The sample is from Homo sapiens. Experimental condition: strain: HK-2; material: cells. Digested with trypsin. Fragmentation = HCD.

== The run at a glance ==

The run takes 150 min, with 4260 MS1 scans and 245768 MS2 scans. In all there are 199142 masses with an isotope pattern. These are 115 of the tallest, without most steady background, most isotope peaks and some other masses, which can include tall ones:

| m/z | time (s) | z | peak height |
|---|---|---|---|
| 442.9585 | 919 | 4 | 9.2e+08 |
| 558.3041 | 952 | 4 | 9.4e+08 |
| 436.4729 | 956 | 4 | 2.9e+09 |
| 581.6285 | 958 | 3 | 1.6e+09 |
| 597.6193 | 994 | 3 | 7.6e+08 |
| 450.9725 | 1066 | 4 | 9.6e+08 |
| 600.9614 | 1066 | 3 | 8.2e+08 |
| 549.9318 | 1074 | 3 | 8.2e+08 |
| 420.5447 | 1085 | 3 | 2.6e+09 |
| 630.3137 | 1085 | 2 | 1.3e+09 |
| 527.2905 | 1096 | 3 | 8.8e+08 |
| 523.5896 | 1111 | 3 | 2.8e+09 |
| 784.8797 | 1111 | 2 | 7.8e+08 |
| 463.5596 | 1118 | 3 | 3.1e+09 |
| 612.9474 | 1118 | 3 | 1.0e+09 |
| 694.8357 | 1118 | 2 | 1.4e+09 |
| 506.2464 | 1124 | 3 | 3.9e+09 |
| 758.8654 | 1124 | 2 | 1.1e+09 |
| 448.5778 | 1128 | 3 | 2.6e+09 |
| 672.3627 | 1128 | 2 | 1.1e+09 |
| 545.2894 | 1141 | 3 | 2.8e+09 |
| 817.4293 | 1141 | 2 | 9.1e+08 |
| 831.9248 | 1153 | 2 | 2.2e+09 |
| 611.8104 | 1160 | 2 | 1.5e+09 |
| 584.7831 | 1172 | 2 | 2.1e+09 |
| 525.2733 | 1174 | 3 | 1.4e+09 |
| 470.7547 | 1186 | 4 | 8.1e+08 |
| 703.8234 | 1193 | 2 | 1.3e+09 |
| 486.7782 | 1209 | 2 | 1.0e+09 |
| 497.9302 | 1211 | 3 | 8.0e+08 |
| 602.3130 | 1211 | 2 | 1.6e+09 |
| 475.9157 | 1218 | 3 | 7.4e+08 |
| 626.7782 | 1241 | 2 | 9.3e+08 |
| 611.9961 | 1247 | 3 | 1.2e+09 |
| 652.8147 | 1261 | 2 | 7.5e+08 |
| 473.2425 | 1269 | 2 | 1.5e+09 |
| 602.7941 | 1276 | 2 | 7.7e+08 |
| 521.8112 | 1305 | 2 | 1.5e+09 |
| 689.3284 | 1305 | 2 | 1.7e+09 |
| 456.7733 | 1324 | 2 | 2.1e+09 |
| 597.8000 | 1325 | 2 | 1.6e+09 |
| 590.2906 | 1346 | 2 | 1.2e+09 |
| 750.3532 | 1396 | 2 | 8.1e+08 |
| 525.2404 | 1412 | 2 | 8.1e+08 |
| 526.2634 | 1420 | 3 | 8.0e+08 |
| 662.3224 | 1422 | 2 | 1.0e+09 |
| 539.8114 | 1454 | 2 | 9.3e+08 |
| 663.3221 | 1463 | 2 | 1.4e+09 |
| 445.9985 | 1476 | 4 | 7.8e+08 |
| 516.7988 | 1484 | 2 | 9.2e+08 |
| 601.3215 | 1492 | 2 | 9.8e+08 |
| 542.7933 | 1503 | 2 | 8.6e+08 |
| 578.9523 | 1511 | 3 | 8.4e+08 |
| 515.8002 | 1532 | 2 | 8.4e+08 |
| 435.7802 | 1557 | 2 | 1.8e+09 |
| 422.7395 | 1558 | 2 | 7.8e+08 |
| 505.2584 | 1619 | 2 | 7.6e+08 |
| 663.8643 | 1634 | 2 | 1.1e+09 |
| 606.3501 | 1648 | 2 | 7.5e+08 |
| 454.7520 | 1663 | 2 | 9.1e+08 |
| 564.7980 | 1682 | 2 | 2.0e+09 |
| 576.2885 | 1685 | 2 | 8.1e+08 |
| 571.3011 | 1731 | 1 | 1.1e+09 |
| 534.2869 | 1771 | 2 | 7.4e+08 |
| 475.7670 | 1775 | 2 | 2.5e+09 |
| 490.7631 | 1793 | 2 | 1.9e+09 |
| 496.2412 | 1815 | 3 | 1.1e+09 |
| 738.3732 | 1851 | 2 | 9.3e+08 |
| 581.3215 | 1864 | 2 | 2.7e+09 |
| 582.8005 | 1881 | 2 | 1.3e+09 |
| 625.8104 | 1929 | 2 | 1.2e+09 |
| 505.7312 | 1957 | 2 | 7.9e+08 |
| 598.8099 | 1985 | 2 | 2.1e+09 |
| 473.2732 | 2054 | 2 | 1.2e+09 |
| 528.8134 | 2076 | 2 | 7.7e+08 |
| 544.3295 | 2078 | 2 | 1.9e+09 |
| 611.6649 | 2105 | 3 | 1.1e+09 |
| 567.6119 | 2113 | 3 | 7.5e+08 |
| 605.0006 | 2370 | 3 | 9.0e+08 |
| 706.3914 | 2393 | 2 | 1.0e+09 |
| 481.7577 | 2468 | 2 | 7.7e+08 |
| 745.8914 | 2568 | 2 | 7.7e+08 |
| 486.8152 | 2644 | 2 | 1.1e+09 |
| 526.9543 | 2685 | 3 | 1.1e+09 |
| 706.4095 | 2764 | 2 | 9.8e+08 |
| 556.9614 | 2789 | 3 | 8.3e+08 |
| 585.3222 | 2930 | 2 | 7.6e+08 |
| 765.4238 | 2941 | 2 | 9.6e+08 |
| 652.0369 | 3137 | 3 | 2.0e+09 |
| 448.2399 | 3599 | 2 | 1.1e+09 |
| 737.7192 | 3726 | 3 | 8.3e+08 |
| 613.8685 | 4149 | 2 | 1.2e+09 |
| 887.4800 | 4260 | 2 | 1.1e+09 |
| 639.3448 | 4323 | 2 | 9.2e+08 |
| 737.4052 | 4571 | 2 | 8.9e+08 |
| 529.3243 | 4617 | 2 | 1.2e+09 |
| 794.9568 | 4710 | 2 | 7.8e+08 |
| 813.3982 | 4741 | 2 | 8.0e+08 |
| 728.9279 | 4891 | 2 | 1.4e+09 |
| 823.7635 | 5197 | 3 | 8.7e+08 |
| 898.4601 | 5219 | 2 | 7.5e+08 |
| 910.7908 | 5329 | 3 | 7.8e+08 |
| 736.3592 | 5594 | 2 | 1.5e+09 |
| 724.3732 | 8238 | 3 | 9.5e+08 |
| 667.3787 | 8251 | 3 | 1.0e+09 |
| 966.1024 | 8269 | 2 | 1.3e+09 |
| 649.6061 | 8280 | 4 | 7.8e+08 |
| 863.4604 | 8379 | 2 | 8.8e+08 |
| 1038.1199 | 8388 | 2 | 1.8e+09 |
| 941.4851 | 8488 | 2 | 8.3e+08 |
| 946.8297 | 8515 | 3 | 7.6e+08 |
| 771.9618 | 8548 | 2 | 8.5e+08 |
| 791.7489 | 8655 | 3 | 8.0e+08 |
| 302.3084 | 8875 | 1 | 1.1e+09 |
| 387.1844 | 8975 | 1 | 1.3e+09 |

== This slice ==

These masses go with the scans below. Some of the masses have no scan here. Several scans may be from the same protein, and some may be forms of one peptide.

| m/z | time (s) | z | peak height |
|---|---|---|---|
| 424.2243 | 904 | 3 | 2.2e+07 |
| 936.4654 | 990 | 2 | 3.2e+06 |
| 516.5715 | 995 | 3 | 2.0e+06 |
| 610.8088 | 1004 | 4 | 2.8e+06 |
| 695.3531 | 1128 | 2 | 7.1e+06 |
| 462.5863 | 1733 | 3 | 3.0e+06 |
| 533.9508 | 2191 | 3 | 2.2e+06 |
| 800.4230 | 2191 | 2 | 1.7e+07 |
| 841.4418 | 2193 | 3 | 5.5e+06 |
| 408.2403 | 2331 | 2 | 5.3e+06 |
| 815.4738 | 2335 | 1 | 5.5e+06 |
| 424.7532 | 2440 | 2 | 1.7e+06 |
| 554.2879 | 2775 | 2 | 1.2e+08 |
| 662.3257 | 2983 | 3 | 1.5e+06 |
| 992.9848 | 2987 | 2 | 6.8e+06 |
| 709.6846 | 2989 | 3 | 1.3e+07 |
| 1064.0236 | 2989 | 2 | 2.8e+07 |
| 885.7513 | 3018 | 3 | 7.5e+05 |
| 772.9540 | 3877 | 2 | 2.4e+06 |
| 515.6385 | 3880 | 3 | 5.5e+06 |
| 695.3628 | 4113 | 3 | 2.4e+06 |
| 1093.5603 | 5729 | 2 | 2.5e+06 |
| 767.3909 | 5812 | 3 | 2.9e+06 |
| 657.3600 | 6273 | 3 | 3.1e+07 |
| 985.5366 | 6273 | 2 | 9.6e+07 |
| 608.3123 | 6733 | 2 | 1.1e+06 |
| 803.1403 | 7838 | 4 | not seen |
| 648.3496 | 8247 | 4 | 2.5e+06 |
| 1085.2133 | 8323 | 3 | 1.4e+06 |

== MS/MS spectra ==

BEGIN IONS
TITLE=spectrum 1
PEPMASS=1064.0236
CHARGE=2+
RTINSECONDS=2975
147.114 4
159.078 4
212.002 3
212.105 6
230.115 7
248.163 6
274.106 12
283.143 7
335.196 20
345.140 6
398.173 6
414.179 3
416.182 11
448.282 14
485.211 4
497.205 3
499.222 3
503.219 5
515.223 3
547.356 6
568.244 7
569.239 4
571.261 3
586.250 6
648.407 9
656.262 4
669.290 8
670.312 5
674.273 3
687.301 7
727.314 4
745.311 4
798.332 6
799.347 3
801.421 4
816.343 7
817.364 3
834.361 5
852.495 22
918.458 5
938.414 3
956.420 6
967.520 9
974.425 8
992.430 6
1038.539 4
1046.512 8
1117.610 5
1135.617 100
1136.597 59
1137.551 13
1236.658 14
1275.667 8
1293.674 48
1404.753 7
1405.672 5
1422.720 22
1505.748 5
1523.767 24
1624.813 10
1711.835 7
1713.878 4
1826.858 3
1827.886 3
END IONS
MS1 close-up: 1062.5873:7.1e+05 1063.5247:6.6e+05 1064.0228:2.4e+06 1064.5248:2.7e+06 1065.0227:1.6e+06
Putative peptide: AASADSTTEGTPADGFTVLSTK [99%]
Fragment ions: 147.11 (y1 +K) | 248.16 (y2 +T) | 335.20 (y3 +S) | 448.28 (y4 +L) | 547.36 (y5 +V) | 648.41 (y6 +T) | 852.50 (y8 +GF) | 967.52 (y9 +D) | 1038.54 (y10 +A) | 1135.62 (y11 +P) | 1236.66 (y12 +T) | 1293.67 (y13 +G) | 1422.72 (y14 +E) | 1523.77 (y15 +T) | 1624.81 (y16 +T) | 1711.84 (y17 +S) | 1826.86 (y18 +D) | 230.12 (b3 +AAS) | 416.18 (b5 +AD) | 503.22 (b6 +S) | 834.36 (b9 +TTE) | 992.43 (b11 +GT) | 1117.61 (y11-H2O) | 1275.67 (y13-H2O) | 1405.67 (y14-NH3) | 1505.75 (y15-H2O) | 212.11 (b3-H2O) | 283.14 (b4-H2O) | 398.17 (b5-H2O) | 485.21 (b6-H2O) | 586.25 (b7-H2O) | 687.30 (b8-H2O) | 816.34 (b9-H2O) | 974.43 (b11-H2O) | 159.08 (internal AS) | 274.11 (internal SAD)

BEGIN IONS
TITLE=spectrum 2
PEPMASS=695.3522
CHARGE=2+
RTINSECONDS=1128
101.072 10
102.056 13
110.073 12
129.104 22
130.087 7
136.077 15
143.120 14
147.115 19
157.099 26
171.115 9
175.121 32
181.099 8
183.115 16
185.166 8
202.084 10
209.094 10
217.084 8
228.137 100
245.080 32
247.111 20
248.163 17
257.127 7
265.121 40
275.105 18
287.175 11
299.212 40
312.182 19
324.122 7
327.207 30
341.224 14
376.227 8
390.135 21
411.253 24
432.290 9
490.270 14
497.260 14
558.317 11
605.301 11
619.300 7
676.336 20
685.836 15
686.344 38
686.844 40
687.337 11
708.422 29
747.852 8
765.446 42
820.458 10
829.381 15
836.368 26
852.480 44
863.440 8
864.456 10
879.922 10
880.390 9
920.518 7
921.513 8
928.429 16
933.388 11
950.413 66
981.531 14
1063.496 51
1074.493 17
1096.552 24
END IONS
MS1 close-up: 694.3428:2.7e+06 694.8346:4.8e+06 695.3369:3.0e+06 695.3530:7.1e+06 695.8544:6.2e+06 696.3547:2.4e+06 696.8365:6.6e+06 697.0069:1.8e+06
Putative peptide: VGAVINC[+57.0215]ADNTGAK [99%]
Fragment ions: 147.12 (y1 +K) | 376.23 (y4 +TGA) | 490.27 (y5 +N) | 605.30 (y6 +D) | 676.34 (y7 +A) | 836.37 (y8 +C[+57.0215]) | 950.41 (y9 +N) | 1063.50 (y10 +I) | 157.10 (b2 +VG) | 228.14 (b3 +A) | 327.21 (b4 +V) | 130.09 (y1-NH3) | 933.39 (y9-NH3) | 129.10 (a2) | 299.21 (a4) | 686.34 (precursor-H2O 2+) | 686.84 (precursor-NH3 2+) | 341.22 (internal GAVI)

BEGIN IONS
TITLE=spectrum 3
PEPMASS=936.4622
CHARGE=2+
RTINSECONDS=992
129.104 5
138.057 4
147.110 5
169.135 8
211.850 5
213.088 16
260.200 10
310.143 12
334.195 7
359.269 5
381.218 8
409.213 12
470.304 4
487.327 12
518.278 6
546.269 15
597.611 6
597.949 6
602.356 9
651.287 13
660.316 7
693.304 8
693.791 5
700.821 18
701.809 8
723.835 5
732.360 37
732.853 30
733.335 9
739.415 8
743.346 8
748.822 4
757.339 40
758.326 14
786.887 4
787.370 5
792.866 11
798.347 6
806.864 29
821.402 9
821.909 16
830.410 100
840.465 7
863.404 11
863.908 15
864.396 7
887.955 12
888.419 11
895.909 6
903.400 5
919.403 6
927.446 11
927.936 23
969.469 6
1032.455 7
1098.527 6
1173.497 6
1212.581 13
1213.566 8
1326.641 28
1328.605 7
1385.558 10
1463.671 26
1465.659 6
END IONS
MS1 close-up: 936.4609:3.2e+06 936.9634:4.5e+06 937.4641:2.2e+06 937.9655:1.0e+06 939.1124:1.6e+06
Putative peptide: PDPVHNNEETHDQVLK [99%]
Fragment ions: 147.11 (y1 +K) | 260.20 (y2 +L) | 359.27 (y3 +V) | 487.33 (y4 +Q) | 602.36 (y5 +D) | 739.42 (y6 +H) | 840.47 (y7 +T) | 1212.58 (y10 +NEE) | 1326.64 (y11 +N) | 1463.67 (y12 +H) | 732.36 (y12 2+) | 830.41 (y14 2+ +PV) | 213.09 (b2 +PD) | 310.14 (b3 +P) | 409.21 (b4 +V) | 546.27 (b5 +H) | 660.32 (b6 +N) | 903.40 (b8 +NE) | 1032.46 (b9 +E) | 1385.56 (b12 +THD) | 693.30 (b12 2+) | 806.86 (b14 2+ +QV) | 863.40 (b15 2+ +L) | 129.10 (y1-H2O) | 470.30 (y4-NH3) | 723.84 (y12-NH3 2+) | 821.40 (y14-H2O 2+) | 821.91 (y14-NH3 2+) | 757.34 (b7-NH3) | 748.82 (b13-NH3 2+) | 798.35 (b14-NH3 2+) | 381.22 (a4) | 518.28 (a5) | 927.45 (precursor-H2O 2+) | 927.94 (precursor-NH3 2+) | 863.91 (b15 2+ 13C)

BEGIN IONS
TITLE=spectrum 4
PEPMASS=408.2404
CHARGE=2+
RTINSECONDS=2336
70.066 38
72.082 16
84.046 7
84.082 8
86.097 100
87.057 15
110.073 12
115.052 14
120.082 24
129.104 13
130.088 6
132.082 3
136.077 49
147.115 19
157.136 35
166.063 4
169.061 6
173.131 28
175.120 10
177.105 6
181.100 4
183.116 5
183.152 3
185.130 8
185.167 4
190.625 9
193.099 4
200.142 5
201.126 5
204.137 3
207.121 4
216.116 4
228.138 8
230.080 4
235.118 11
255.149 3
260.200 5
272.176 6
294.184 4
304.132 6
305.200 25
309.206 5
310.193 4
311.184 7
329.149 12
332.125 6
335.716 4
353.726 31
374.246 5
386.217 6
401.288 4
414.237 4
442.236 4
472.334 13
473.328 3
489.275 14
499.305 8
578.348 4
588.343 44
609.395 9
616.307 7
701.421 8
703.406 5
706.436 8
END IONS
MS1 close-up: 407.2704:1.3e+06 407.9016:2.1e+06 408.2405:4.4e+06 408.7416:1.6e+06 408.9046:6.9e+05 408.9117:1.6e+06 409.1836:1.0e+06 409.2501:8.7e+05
Putative peptide: NLVDNIK [99%]
Fragment ions: 147.12 (y1 +K) | 260.20 (y2 +I) | 374.25 (y3 +N) | 489.28 (y4 +D) | 588.34 (y5 +V) | 228.14 (b2 +NL) | 442.24 (b4 +VD) | 129.10 (y1-H2O) | 130.09 (y1-NH3) | 87.06 (a1) | 200.14 (a2) | 329.15 (internal VDN) | 72.08 (imm V) | 84.08 (imm K-NH3) | 86.10 (imm L/I)

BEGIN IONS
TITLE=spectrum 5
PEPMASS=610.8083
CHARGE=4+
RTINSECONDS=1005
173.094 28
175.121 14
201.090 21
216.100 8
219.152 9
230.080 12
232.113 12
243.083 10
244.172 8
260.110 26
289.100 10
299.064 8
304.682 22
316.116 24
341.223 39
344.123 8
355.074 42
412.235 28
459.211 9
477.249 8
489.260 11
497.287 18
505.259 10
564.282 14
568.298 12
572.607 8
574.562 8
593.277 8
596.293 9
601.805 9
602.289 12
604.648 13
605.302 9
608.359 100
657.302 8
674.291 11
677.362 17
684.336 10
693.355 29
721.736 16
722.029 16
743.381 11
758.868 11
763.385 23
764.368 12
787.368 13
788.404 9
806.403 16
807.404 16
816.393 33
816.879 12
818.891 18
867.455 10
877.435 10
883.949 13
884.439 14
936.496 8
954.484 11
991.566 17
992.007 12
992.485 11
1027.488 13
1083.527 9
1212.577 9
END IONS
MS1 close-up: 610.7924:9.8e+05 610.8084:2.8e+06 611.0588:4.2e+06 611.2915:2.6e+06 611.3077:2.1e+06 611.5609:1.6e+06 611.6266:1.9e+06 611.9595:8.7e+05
Putative peptide: VC[+57.0215]QASQLQGQKEESC[+57.0215]VPVHQK [99%]
Fragment ions: 412.24 (y3 +HQK) | 608.36 (y5 +PV) | 304.68 (y5 2+) | 867.46 (y7 +C[+57.0215]V) | 954.48 (y8 +S) | 1083.53 (y9 +E) | 1212.58 (y10 +E) | 763.39 (y13 2+ +GQK) | 883.95 (y15 2+ +LQ) | 260.11 (b2 +VC[+57.0215]) | 459.21 (b4 +QA) | 674.29 (b6 +SQ) | 787.37 (b7 +L) | 936.50 (y8-H2O) | 818.89 (y14-NH3 2+) | 232.11 (a2)

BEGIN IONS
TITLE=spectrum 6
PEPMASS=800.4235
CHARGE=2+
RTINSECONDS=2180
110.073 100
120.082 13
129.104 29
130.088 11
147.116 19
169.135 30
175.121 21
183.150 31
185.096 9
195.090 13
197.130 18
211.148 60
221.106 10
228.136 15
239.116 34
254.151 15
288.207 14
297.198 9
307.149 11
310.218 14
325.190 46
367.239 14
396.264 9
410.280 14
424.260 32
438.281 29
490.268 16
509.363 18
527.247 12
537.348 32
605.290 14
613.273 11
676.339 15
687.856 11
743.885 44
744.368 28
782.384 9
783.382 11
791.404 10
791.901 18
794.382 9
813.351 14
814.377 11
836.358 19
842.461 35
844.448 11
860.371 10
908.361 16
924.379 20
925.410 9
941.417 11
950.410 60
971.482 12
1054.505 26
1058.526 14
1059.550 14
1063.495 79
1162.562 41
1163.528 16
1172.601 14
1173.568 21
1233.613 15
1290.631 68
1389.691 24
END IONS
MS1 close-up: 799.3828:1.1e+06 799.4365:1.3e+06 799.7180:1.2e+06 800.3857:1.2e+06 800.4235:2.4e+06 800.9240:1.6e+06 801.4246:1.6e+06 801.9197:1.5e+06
Relative to scan 2, this peptide measures about 210.14 Da heavier. Recurring here: that scan's y1, y5, y6, y7, y8, y9 and y10. Moved by the same mass: scan 2's b2 to 367.24 (b4 here), b3 to 438.28 (b5 here), b4 to 537.35 (b6 here).
Putative peptide: LPVGAVINC[+57.0215]ADNTGAK [99%]
Fragment ions: 147.12 (y1 +K) | 490.27 (y5) | 605.29 (y6 +D) | 676.34 (y7 +A) | 836.36 (y8 +C[+57.0215]) | 950.41 (y9 +N) | 1063.50 (y10 +I) | 1162.56 (y11 +V) | 1233.61 (y12 +A) | 1290.63 (y13 +G) | 1389.69 (y14 +V) | 743.89 (y15 2+ +P) | 211.15 (b2 +LP) | 310.22 (b3 +V) | 367.24 (b4 +G) | 438.28 (b5 +A) | 537.35 (b6 +V) | 129.10 (y1-H2O) | 130.09 (y1-NH3) | 183.15 (a2) | 410.28 (a5) | 791.40 (precursor-H2O 2+) | 791.90 (precursor-NH3 2+) | 228.14 (internal VGA) | 254.15 (internal PVG) | 325.19 (internal PVGA) | 424.26 (internal PVGAV)

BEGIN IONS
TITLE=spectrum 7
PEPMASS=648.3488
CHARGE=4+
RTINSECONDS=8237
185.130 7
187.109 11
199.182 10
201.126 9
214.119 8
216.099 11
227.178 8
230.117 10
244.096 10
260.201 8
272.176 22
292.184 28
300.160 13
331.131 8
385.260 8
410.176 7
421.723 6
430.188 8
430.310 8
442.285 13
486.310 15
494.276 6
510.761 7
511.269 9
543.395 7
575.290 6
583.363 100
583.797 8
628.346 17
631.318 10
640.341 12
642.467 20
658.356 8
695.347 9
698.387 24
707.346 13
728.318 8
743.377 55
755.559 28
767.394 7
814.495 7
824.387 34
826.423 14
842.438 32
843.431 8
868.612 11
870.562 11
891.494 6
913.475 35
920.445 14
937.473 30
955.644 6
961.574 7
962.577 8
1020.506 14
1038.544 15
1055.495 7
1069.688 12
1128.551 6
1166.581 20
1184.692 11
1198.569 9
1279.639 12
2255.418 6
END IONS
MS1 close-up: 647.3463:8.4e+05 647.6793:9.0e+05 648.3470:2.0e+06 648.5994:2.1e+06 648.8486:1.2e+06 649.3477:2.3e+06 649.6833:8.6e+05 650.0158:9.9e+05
Putative peptide: ITHEVDELTQIIADVSQDPTLPR [99%]
Fragment ions: 272.18 (y2 +PR) | 385.26 (y3 +L) | 486.31 (y4 +T) | 583.36 (y5 +P) | 292.18 (y5 2+) | 698.39 (y6 +D) | 913.48 (y8 +SQ) | 826.42 (y22 3+) | 695.35 (b6) | 824.39 (b7 +E) | 937.47 (b8 +L) | 1166.58 (b10 +TQ) | 583.80 (b10 2+) | 1279.64 (b11 +I) | 640.34 (b11 2+) | 1020.51 (b9-H2O) | 510.76 (b9-H2O 2+) | 575.29 (b10-NH3 2+) | 631.32 (b11-H2O 2+) | 185.13 (internal IA) | 187.11 (internal VS) | 199.18 (internal II-CO) | 216.10 (internal SQ) | 227.18 (internal II) | 230.12 (internal TQ) | 244.10 (internal QD) | 300.16 (internal IAD) | 331.13 (internal SQD)

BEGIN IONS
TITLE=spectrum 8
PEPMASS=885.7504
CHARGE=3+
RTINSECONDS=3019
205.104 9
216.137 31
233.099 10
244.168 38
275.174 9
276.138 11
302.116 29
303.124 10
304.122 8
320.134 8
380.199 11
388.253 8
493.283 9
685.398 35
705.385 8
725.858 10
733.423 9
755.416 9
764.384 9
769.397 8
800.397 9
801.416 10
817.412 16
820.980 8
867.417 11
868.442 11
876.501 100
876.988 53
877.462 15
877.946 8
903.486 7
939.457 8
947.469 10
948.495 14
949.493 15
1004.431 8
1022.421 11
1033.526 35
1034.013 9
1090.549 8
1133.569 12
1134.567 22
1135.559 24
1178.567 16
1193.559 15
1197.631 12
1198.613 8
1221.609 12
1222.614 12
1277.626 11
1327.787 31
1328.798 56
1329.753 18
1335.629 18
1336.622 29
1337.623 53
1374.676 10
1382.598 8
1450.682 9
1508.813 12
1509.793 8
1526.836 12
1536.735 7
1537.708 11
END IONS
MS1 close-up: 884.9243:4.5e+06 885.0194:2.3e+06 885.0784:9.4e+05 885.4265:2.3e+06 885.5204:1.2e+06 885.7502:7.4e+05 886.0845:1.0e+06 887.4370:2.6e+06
Putative peptide: HDEESHSLSPPGENTVMADSFQIK [60%]; alternatively something unlisted [40%]
Fragment ions: 388.25 (y3 +QIK) | 939.46 (y8) | 1536.74 (y14) | 817.41 (y15 2+ +P) | 1022.42 (b9) | 1193.56 (y22-NH3 2+)

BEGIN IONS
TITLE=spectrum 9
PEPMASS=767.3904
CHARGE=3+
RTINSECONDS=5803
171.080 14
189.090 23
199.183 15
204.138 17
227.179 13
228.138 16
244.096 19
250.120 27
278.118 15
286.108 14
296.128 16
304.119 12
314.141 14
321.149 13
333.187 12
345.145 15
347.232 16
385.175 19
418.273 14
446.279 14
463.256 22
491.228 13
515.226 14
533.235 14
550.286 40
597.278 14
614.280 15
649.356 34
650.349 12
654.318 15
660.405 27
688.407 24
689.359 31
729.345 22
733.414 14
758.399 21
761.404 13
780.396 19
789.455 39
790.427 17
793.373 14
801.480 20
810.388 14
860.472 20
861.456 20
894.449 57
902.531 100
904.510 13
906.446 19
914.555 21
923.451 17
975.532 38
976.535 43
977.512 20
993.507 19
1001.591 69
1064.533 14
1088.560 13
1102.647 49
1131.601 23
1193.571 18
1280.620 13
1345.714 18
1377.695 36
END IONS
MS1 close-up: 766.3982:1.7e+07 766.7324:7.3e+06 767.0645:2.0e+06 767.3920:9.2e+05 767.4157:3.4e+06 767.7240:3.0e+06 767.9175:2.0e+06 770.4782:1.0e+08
Putative peptide: NYGGVYVGLPSEAVNMVSSQTK [99%]
Fragment ions: 463.26 (y4) | 550.29 (y5 +S) | 649.36 (y6 +V) | 780.40 (y7 +M) | 894.45 (y8 +N) | 993.51 (y9 +V) | 1064.53 (y10 +A) | 1193.57 (y11 +E) | 1280.62 (y12 +S) | 1377.70 (y13 +P) | 278.12 (b2 +NY) | 491.23 (b5 +GGV) | 810.39 (b8 +YVG) | 923.45 (b9 +L) | 906.45 (b9-NH3) | 250.12 (a2) | 385.18 (internal PSEA)
Further peaks fit a co-eluting peptide: STDQTVLEELASIK (2+, m/z 767.42): 189.09 (b2) | 347.23 (y3) | 902.53 (y8) | 1001.59 (y9) | 1102.65 (y10)

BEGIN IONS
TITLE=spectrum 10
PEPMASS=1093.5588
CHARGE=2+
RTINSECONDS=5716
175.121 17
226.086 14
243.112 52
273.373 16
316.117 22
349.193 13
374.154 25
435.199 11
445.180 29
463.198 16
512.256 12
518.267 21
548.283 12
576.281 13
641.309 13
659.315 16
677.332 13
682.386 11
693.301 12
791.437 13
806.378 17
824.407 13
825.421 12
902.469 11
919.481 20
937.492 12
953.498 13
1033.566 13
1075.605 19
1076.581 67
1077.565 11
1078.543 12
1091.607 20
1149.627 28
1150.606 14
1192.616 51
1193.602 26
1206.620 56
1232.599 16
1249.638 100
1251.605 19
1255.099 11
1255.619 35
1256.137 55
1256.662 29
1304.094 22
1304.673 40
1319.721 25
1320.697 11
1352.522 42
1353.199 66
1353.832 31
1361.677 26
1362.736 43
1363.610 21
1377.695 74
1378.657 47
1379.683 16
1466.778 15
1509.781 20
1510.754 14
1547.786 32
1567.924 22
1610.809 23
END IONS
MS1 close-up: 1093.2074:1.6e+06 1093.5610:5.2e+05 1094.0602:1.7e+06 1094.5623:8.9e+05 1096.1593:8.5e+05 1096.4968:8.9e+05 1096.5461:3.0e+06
Putative peptide: YGGVYVGLPSEAVNMVSSQTK [50%]; alternatively something unlisted [50%]
Fragment ions: 1547.79 (y15) | 1193.60 (b12)

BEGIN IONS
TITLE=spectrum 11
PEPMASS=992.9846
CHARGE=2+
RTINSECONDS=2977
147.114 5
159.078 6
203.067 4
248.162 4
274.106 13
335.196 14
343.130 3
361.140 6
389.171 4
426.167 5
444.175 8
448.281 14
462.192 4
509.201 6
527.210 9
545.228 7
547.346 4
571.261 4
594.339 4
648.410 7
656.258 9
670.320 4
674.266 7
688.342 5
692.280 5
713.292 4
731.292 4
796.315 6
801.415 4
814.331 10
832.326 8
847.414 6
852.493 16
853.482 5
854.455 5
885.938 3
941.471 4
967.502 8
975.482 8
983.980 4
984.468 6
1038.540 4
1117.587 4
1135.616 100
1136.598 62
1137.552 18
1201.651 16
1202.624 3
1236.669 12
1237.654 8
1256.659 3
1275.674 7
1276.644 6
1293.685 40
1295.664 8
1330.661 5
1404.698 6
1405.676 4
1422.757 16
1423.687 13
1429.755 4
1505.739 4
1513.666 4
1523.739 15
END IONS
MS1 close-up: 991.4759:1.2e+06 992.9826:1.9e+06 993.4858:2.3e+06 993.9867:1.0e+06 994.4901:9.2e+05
Against scan 1, this peptide measures about 142.08 Da lighter. Shared peaks include scan 1's y5, y6, y8, y9, y10, y11, y12 and y13. Shifted by that mass: that scan's b5 to 274.11 (b3 here), b6 to 361.14 (b4 here), b9 to 692.28 (b7 here).
Putative peptide: SADSTTEGTPADGFTVLSTK [99%]
Fragment ions: 147.11 (y1 +K) | 248.16 (y2 +T) | 335.20 (y3 +S) | 448.28 (y4 +L) | 547.35 (y5 +V) | 648.41 (y6 +T) | 852.49 (y8 +GF) | 967.50 (y9 +D) | 1038.54 (y10 +A) | 1135.62 (y11 +P) | 1236.67 (y12 +T) | 1293.69 (y13 +G) | 159.08 (b2 +SA) | 274.11 (b3 +D) | 361.14 (b4 +S) | 462.19 (b5 +T) | 692.28 (b7 +TE) | 1117.59 (y11-H2O) | 1275.67 (y13-H2O) | 1276.64 (y13-NH3) | 1404.70 (y14-H2O) | 1405.68 (y14-NH3) | 1505.74 (y15-H2O) | 847.41 (y17-H2O 2+) | 343.13 (b4-H2O) | 444.18 (b5-H2O) | 545.23 (b6-H2O) | 674.27 (b7-H2O) | 731.29 (b8-H2O) | 832.33 (b9-H2O) | 983.98 (precursor-H2O 2+) | 984.47 (precursor-NH3 2+) | 203.07 (internal DS) | 389.17 (internal TTEG)

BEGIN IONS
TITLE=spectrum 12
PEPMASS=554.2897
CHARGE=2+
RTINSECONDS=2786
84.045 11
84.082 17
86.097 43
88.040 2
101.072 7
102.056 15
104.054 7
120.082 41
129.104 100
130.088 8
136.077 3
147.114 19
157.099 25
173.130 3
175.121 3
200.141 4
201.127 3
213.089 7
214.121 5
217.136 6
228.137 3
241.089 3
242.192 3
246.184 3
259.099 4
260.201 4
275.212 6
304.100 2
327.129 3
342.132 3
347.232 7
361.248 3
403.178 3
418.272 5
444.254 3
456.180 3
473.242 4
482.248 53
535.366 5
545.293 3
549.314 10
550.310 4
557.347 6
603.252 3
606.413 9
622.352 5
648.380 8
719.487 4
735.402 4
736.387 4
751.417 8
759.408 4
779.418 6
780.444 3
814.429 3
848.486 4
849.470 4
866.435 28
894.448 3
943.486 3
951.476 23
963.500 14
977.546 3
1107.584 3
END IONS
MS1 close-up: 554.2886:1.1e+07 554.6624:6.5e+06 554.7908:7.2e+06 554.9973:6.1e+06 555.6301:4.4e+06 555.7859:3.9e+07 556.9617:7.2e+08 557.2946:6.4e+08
Putative peptide: GVGDMVMATVK [99%]
Fragment ions: 147.11 (y1 +K) | 246.18 (y2 +V) | 347.23 (y3 +T) | 418.27 (y4 +A) | 549.31 (y5 +M) | 648.38 (y6 +V) | 779.42 (y7 +M) | 894.45 (y8 +D) | 951.48 (y9 +G) | 157.10 (b2 +GV) | 214.12 (b3 +G) | 130.09 (y1-NH3) | 129.10 (a2) | 304.10 (internal GDM) | 84.08 (imm K-NH3) | 88.04 (imm D) | 104.05 (imm M)

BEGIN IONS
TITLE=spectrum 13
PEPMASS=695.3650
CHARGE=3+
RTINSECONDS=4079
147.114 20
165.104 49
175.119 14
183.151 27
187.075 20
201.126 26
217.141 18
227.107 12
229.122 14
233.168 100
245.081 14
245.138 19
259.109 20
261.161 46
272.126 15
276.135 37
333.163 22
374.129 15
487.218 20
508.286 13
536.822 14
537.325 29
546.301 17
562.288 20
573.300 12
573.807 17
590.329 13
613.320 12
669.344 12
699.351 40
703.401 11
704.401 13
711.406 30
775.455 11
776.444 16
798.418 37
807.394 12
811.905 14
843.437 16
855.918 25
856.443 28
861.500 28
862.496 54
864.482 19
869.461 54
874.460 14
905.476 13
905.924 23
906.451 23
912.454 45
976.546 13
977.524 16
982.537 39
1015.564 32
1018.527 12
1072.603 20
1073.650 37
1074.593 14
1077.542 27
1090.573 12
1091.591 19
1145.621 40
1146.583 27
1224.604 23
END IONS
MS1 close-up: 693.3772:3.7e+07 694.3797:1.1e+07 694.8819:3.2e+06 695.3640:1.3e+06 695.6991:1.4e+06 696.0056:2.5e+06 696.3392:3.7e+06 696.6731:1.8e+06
Putative peptide: FIIDEELFGQTHQHELK [90%]
Fragment ions: 147.11 (y1 +K) | 1077.54 (y9) | 1224.60 (y10 +F) | 669.34 (y11 2+ +L) | 855.92 (y14 2+ +DEE) | 912.45 (y15 2+ +I) | 261.16 (b2 +FI) | 508.29 (y4-H2O) | 874.46 (y7-H2O) | 233.17 (a2)

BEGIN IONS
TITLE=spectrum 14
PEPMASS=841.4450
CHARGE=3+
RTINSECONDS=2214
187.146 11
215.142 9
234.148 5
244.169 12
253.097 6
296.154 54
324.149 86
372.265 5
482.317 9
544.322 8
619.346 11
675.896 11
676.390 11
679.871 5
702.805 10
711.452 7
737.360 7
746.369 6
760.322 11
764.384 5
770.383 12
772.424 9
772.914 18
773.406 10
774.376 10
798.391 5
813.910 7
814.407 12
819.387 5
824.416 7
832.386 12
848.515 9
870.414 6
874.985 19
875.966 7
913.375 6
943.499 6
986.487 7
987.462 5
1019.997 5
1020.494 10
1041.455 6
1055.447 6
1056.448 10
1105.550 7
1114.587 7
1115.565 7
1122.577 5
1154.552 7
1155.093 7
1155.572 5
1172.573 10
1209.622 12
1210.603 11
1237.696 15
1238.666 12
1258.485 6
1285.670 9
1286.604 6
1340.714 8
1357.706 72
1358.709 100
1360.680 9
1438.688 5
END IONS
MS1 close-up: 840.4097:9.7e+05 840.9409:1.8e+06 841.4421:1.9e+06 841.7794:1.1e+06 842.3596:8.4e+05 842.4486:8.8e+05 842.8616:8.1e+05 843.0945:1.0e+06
Putative peptide: TIVC[+57.0215]YHPSVDIPYEHTKPIPR [90%]
Fragment ions: 482.32 (y4) | 711.45 (y6 +TK) | 848.52 (y7 +H) | 1237.70 (y10 +PYE) | 619.35 (y10 2+) | 675.90 (y11 2+ +I) | 874.99 (y15 2+) | 943.50 (y16 2+ +H) | 215.14 (b2 +TI) | 774.38 (b6) | 1172.57 (b10) | 1154.55 (b10-H2O) | 764.38 (b13-H2O 2+) | 187.15 (a2)

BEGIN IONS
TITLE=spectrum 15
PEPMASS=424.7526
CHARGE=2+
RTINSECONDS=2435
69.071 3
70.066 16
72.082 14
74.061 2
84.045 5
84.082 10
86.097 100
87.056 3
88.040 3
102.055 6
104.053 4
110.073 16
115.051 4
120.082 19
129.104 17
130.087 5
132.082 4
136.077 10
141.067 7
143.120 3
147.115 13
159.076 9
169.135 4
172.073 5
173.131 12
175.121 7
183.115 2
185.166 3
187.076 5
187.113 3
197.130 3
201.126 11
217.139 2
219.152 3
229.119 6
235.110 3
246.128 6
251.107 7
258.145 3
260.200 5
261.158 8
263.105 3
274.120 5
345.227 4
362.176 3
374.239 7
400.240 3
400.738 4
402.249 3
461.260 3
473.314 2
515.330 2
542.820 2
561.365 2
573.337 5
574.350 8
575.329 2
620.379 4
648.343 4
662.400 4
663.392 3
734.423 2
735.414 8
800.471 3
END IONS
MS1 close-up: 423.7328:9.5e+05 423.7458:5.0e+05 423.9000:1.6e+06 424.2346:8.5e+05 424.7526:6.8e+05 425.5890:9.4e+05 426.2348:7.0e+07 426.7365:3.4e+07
Putative peptide: IDFVLNK [95%]
Fragment ions: 147.12 (y1 +K) | 261.16 (y2 +N) | 374.24 (y3 +L) | 473.31 (y4 +V) | 620.38 (y5 +F) | 735.41 (y6 +D) | 229.12 (b2 +ID) | 129.10 (y1-H2O) | 130.09 (y1-NH3) | 201.13 (a2) | 235.11 (internal DF-CO) | 263.11 (internal DF) | 362.18 (internal DFV) | 72.08 (imm V) | 84.08 (imm K-NH3) | 86.10 (imm L/I) | 87.06 (imm N) | 88.04 (imm D) | 120.08 (imm F)

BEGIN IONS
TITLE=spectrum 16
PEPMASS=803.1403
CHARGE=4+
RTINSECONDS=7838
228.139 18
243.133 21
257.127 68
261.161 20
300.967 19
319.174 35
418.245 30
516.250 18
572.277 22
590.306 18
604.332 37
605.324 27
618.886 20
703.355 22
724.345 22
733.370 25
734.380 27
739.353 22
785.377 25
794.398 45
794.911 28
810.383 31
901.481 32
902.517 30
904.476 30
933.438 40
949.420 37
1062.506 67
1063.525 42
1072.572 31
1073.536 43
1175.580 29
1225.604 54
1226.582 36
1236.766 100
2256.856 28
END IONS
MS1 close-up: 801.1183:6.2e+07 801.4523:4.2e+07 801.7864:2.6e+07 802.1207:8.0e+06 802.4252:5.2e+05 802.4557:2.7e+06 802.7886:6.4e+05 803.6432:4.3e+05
Putative peptide: KSDLFQDDLYPDTAGPEAALEAEEWVSGR [90%]
Fragment ions: 319.17 (y3 +SGR) | 418.25 (y4 +V) | 604.33 (y5 +W) | 733.37 (y6 +E) | 933.44 (y8 +AE) | 1175.58 (y10 +LE) | 949.42 (b8) | 1062.51 (b9 +L) | 1225.60 (b10 +Y)

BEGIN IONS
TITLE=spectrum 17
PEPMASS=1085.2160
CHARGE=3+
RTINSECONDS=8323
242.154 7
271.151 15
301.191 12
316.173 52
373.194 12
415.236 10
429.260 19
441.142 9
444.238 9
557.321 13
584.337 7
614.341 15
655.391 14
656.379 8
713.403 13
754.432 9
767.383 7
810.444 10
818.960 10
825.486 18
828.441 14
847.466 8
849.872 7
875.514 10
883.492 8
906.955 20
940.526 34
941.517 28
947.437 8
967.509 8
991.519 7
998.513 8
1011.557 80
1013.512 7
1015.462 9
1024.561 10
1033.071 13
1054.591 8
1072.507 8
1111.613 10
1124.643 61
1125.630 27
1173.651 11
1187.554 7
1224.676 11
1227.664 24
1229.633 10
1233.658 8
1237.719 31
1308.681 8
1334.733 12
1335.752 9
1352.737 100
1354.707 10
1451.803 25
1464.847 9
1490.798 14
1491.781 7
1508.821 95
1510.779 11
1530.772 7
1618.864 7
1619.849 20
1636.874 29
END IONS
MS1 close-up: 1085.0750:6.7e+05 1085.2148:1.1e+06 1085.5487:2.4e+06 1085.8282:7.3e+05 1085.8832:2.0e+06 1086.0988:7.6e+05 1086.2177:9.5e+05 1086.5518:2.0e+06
Putative peptide: LDGVSSHALSDSSTEFMHQIIDQVLQGGPGK [90%]
Fragment ions: 301.19 (y3 +PGK) | 415.24 (y5 +GG) | 656.38 (y7 +LQ) | 883.49 (y9 +QV) | 998.51 (y10 +D) | 1111.61 (y11 +I) | 1224.68 (y12 +I) | 1352.74 (y13 +Q) | 1187.55 (y22 2+) | 767.38 (b8) | 1015.46 (b19 2+) | 1334.73 (y13-H2O) | 1335.75 (y13-NH3)

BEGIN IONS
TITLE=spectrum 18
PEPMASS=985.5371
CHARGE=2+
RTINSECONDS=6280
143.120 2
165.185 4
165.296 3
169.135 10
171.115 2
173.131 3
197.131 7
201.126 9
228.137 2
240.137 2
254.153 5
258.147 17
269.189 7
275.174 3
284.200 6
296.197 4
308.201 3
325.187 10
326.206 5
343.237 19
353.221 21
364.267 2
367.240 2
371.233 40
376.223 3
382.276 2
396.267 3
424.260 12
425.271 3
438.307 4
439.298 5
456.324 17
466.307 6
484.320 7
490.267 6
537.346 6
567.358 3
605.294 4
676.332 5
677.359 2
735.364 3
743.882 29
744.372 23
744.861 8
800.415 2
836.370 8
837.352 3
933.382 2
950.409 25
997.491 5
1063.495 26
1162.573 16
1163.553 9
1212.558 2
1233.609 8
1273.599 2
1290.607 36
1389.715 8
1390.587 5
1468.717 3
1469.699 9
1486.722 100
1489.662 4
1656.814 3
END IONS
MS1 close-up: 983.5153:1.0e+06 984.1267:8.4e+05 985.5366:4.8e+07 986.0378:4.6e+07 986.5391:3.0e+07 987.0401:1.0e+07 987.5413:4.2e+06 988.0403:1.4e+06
Against scan 6, the neutral mass is about 370.23 Da heavier. Shared peaks include scan 6's y8, y9, y10, y11, y12, y13, y14 and y15 2+.
Putative peptide: ISLGLPVGAVINC[+57.0215]ADNTGAK [95%]
Fragment ions: 275.17 (y3 +GAK) | 376.22 (y4 +T) | 490.27 (y5 +N) | 605.29 (y6 +D) | 676.33 (y7 +A) | 836.37 (y8 +C[+57.0215]) | 950.41 (y9 +N) | 1063.50 (y10 +I) | 1162.57 (y11 +V) | 1233.61 (y12 +A) | 1290.61 (y13 +G) | 1389.72 (y14 +V) | 1486.72 (y15 +P) | 743.88 (y15 2+) | 800.42 (y16 2+ +L) | 201.13 (b2 +IS) | 371.23 (b4 +LG) | 484.32 (b5 +L) | 258.15 (y3-NH3) | 933.38 (y9-NH3) | 1273.60 (y13-NH3) | 1468.72 (y15-H2O) | 1469.70 (y15-NH3) | 735.36 (y15-NH3 2+) | 296.20 (b3-H2O) | 353.22 (b4-H2O) | 466.31 (b5-H2O) | 173.13 (a2) | 343.24 (a4) | 456.32 (a5) | 143.12 (internal LG-CO) | 169.14 (internal PV-CO) | 171.12 (internal LG) | 197.13 (internal PV) | 228.14 (internal IN) | 254.15 (internal PVG) | 284.20 (internal LGL) | 367.24 (internal GLPV) | 424.26 (internal PVGAV) | 537.35 (internal PVGAVI)

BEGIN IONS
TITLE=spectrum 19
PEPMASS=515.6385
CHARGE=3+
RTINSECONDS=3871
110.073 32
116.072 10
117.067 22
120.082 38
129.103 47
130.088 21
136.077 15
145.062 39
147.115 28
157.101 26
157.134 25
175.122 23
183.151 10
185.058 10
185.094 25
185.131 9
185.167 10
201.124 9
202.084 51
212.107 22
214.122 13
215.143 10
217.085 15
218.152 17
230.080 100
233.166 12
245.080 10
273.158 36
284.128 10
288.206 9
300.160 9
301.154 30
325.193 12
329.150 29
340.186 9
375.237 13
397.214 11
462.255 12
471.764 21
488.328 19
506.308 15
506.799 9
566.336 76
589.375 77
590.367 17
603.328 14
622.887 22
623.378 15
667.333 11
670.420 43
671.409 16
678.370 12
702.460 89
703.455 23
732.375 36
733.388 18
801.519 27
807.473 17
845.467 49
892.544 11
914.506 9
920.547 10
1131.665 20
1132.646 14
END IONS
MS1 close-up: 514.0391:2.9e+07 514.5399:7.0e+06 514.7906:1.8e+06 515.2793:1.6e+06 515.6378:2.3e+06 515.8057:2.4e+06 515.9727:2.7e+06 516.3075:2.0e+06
Putative peptide: SGGVLPNIHPELLAK [99%]
Fragment ions: 147.12 (y1 +K) | 218.15 (y2 +A) | 670.42 (y6) | 807.47 (y7 +H) | 1131.67 (y10 +PNI) | 566.34 (y10 2+) | 145.06 (b2 +SG) | 202.08 (b3 +G) | 301.15 (b4 +V) | 129.10 (y1-H2O) | 130.09 (y1-NH3) | 201.12 (y2-NH3) | 117.07 (a2) | 273.16 (a4) | 214.12 (internal GGV) | 325.19 (internal LPN) | 110.07 (imm H)

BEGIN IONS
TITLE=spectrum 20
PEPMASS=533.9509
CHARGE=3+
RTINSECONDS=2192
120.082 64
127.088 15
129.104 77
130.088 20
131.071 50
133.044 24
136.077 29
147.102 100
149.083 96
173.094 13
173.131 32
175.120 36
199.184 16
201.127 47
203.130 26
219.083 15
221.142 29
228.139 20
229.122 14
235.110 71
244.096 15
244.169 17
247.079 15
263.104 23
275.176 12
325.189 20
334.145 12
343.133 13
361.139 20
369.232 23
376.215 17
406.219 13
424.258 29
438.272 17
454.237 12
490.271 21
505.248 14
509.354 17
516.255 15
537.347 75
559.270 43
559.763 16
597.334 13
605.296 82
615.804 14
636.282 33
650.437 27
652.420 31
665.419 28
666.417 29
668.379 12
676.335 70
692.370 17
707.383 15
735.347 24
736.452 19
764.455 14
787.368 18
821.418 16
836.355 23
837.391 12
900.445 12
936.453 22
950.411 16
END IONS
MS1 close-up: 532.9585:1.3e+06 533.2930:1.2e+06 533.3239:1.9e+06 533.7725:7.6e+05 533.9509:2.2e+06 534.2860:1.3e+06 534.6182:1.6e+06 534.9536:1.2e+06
The same neutral mass as scan 6, at another charge and at about the same time. The peaks in common include that scan's b5, b6, y5, y6, y7, y8 and y9.
Putative peptide: LPVGAVINC[+57.0215]ADNTGAK [99%]
Fragment ions: 275.18 (y3 +GAK) | 376.22 (y4 +T) | 490.27 (y5 +N) | 605.30 (y6 +D) | 676.34 (y7 +A) | 836.36 (y8 +C[+57.0215]) | 950.41 (y9 +N) | 438.27 (b5) | 537.35 (b6 +V) | 650.44 (b7 +I) | 764.46 (b8 +N) | 129.10 (y1-H2O) | 130.09 (y1-NH3) | 201.13 (y2-NH3) | 735.35 (y15-NH3 2+) | 509.35 (a6) | 228.14 (internal VGA) | 325.19 (internal PVGA) | 424.26 (internal PVGAV) | 133.04 (imm C(cam))

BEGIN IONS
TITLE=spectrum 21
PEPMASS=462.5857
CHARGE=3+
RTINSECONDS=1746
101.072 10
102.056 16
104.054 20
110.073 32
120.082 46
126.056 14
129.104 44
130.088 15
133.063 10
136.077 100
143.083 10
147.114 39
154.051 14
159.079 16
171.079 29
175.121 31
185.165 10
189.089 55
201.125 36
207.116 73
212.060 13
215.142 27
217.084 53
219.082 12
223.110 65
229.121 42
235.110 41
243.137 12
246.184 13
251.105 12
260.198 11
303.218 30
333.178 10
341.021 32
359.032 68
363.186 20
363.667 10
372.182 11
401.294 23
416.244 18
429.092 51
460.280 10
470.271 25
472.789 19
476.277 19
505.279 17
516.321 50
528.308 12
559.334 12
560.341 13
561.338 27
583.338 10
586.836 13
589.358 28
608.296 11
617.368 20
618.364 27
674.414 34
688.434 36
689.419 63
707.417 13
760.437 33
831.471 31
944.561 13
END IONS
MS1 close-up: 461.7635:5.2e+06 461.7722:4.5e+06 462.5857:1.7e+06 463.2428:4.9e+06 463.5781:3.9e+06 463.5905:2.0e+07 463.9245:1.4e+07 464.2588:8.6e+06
Putative peptide: [-17.0265]-QQAIMAAEEKRK [85%]; alternatively something unlisted [15%]
Fragment ions: 147.11 (y1 +K) | 303.22 (y2 +R) | 560.34 (y4 +EK) | 760.44 (y6 +AE) | 831.47 (y7 +A) | 416.24 (y7 2+) | 129.10 (y1-H2O) | 130.09 (y1-NH3) | 608.30 (b6-H2O) | 101.07 (imm Q) | 102.06 (imm E) | 104.05 (imm M)

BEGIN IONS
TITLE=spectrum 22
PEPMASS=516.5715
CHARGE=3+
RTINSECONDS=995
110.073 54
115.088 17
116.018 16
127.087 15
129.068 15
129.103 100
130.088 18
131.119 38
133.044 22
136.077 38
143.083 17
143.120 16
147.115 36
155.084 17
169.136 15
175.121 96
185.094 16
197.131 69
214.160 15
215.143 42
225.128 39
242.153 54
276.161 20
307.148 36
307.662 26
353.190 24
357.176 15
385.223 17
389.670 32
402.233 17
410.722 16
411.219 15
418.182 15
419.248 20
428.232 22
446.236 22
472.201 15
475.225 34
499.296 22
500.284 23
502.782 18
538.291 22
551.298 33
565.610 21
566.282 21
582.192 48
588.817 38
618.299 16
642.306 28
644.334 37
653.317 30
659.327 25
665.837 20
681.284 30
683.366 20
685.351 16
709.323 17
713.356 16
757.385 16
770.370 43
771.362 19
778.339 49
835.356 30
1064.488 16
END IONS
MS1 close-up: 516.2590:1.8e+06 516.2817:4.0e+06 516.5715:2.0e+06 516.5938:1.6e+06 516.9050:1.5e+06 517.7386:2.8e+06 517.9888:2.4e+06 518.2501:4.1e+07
Putative peptide: IRDPC[+57.0215]AGPVC[+57.0215]DC[+57.0215]K [99%]
Fragment ions: 147.12 (y1 +K) | 307.15 (y2 +C[+57.0215]) | 681.28 (y5 +VC[+57.0215]D) | 778.34 (y6 +P) | 389.67 (y6 2+) | 835.36 (y7 +G) | 418.18 (y7 2+) | 385.22 (b3 +IRD) | 642.31 (b5 +PC[+57.0215]) | 713.36 (b6 +A) | 357.18 (b6 2+) | 770.37 (b7 +G) | 129.10 (y1-H2O) | 130.09 (y1-NH3) | 127.09 (b2-NH3 2+) | 685.35 (a6) | 133.04 (imm C(cam))

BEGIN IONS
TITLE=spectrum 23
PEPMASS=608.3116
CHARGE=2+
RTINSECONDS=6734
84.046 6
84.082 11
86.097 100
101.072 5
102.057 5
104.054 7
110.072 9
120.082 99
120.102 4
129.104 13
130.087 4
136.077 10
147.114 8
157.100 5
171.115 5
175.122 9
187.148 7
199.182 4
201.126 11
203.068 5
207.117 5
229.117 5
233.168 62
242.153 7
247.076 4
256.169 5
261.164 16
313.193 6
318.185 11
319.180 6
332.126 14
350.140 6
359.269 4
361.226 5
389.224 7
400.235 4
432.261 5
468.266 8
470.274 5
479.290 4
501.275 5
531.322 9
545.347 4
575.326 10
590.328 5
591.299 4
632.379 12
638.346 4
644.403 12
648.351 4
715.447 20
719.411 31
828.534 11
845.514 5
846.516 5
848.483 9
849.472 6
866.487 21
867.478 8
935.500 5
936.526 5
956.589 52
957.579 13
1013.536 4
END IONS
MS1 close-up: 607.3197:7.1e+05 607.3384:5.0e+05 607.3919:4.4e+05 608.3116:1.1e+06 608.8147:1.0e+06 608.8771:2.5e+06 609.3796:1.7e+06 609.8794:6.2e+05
Putative peptide: DSFFSSLLSGR [99%]
Fragment ions: 175.12 (y1 +R) | 319.18 (y3 +SG) | 432.26 (y4 +L) | 545.35 (y5 +L) | 632.38 (y6 +S) | 719.41 (y7 +S) | 866.49 (y8 +F) | 203.07 (b2 +DS) | 350.14 (b3 +F) | 332.13 (b3-H2O) | 86.10 (imm L/I) | 120.08 (imm F)

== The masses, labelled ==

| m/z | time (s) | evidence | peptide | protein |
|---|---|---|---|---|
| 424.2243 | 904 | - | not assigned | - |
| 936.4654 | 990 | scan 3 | PDPVHNNEETHDQVLK | MRPL42 |
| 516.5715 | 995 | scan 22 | IRDPC[+57.0215]AGPVC[+57.0215]DC[+57.0215]K | CACNA2D1 |
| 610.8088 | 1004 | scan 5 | VC[+57.0215]QASQLQGQKEESC[+57.0215]VPVHQK | AKAP1 |
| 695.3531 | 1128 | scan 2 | VGAVINC[+57.0215]ADNTGAK | RPL23 |
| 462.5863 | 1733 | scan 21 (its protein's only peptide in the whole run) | [-17.0265]-QQAIMAAEEKRK | BAZ2B (rests on one peptide) |
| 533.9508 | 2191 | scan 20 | LPVGAVINC[+57.0215]ADNTGAK | RPL23 |
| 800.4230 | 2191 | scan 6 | LPVGAVINC[+57.0215]ADNTGAK | RPL23 |
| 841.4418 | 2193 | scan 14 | TIVC[+57.0215]YHPSVDIPYEHTKPIPR | MRPL42 |
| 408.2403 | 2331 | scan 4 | NLVDNIK | SMG1 |
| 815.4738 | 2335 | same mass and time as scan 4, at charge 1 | NLVDNIK | SMG1 |
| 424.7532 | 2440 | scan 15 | IDFVLNK | ZNF800 |
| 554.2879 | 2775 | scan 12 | GVGDMVMATVK | RPL23 |
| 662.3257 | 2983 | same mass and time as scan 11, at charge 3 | SADSTTEGTPADGFTVLSTK | MACROH2A1 |
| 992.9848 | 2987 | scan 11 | SADSTTEGTPADGFTVLSTK | MACROH2A1 |
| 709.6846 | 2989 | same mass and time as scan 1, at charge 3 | AASADSTTEGTPADGFTVLSTK | MACROH2A1 |
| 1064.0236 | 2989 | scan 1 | AASADSTTEGTPADGFTVLSTK | MACROH2A1 |
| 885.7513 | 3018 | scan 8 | HDEESHSLSPPGENTVMADSFQIK (uncertain) | CLMN, if the peptide is right |
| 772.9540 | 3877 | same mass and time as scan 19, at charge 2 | SGGVLPNIHPELLAK | MACROH2A1 |
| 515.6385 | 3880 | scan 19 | SGGVLPNIHPELLAK | MACROH2A1 |
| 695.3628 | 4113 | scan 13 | FIIDEELFGQTHQHELK | NEDD4 |
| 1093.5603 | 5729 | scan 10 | YGGVYVGLPSEAVNMVSSQTK (uncertain) | OCC1, if the peptide is right |
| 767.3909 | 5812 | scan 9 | NYGGVYVGLPSEAVNMVSSQTK | OCC1 |
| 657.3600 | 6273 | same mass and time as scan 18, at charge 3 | ISLGLPVGAVINC[+57.0215]ADNTGAK | RPL23 |
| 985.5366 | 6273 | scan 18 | ISLGLPVGAVINC[+57.0215]ADNTGAK | RPL23 |
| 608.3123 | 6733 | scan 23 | DSFFSSLLSGR | SHKBP1 (or a close relative) |
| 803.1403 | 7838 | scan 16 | KSDLFQDDLYPDTAGPEAALEAEEWVSGR | CORO1B |
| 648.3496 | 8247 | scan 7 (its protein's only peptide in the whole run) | ITHEVDELTQIIADVSQDPTLPR | POLR2I (rests on one peptide) |
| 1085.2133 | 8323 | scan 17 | LDGVSSHALSDSSTEFMHQIIDQVLQGGPGK | CLMN |

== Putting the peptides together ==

- Scans 1, 11 and 19: 3 peptides of Core histone macro-H2A.1 (MACROH2A1, O75367). These scans cover residues 102-116 and 168-189 of its 369 residues.
- Scans 2, 6, 12, 18 and 20: 4 peptides of Large ribosomal subunit protein uL14 (RPL23, P62829). These scans cover residues 16-35 and 56-66 of its 140 residues.
- Scans 3 and 14: 2 peptides of Large ribosomal subunit protein mL42 (MRPL42, Q9Y6G3). These scans cover residues 57-93 of its 142 residues.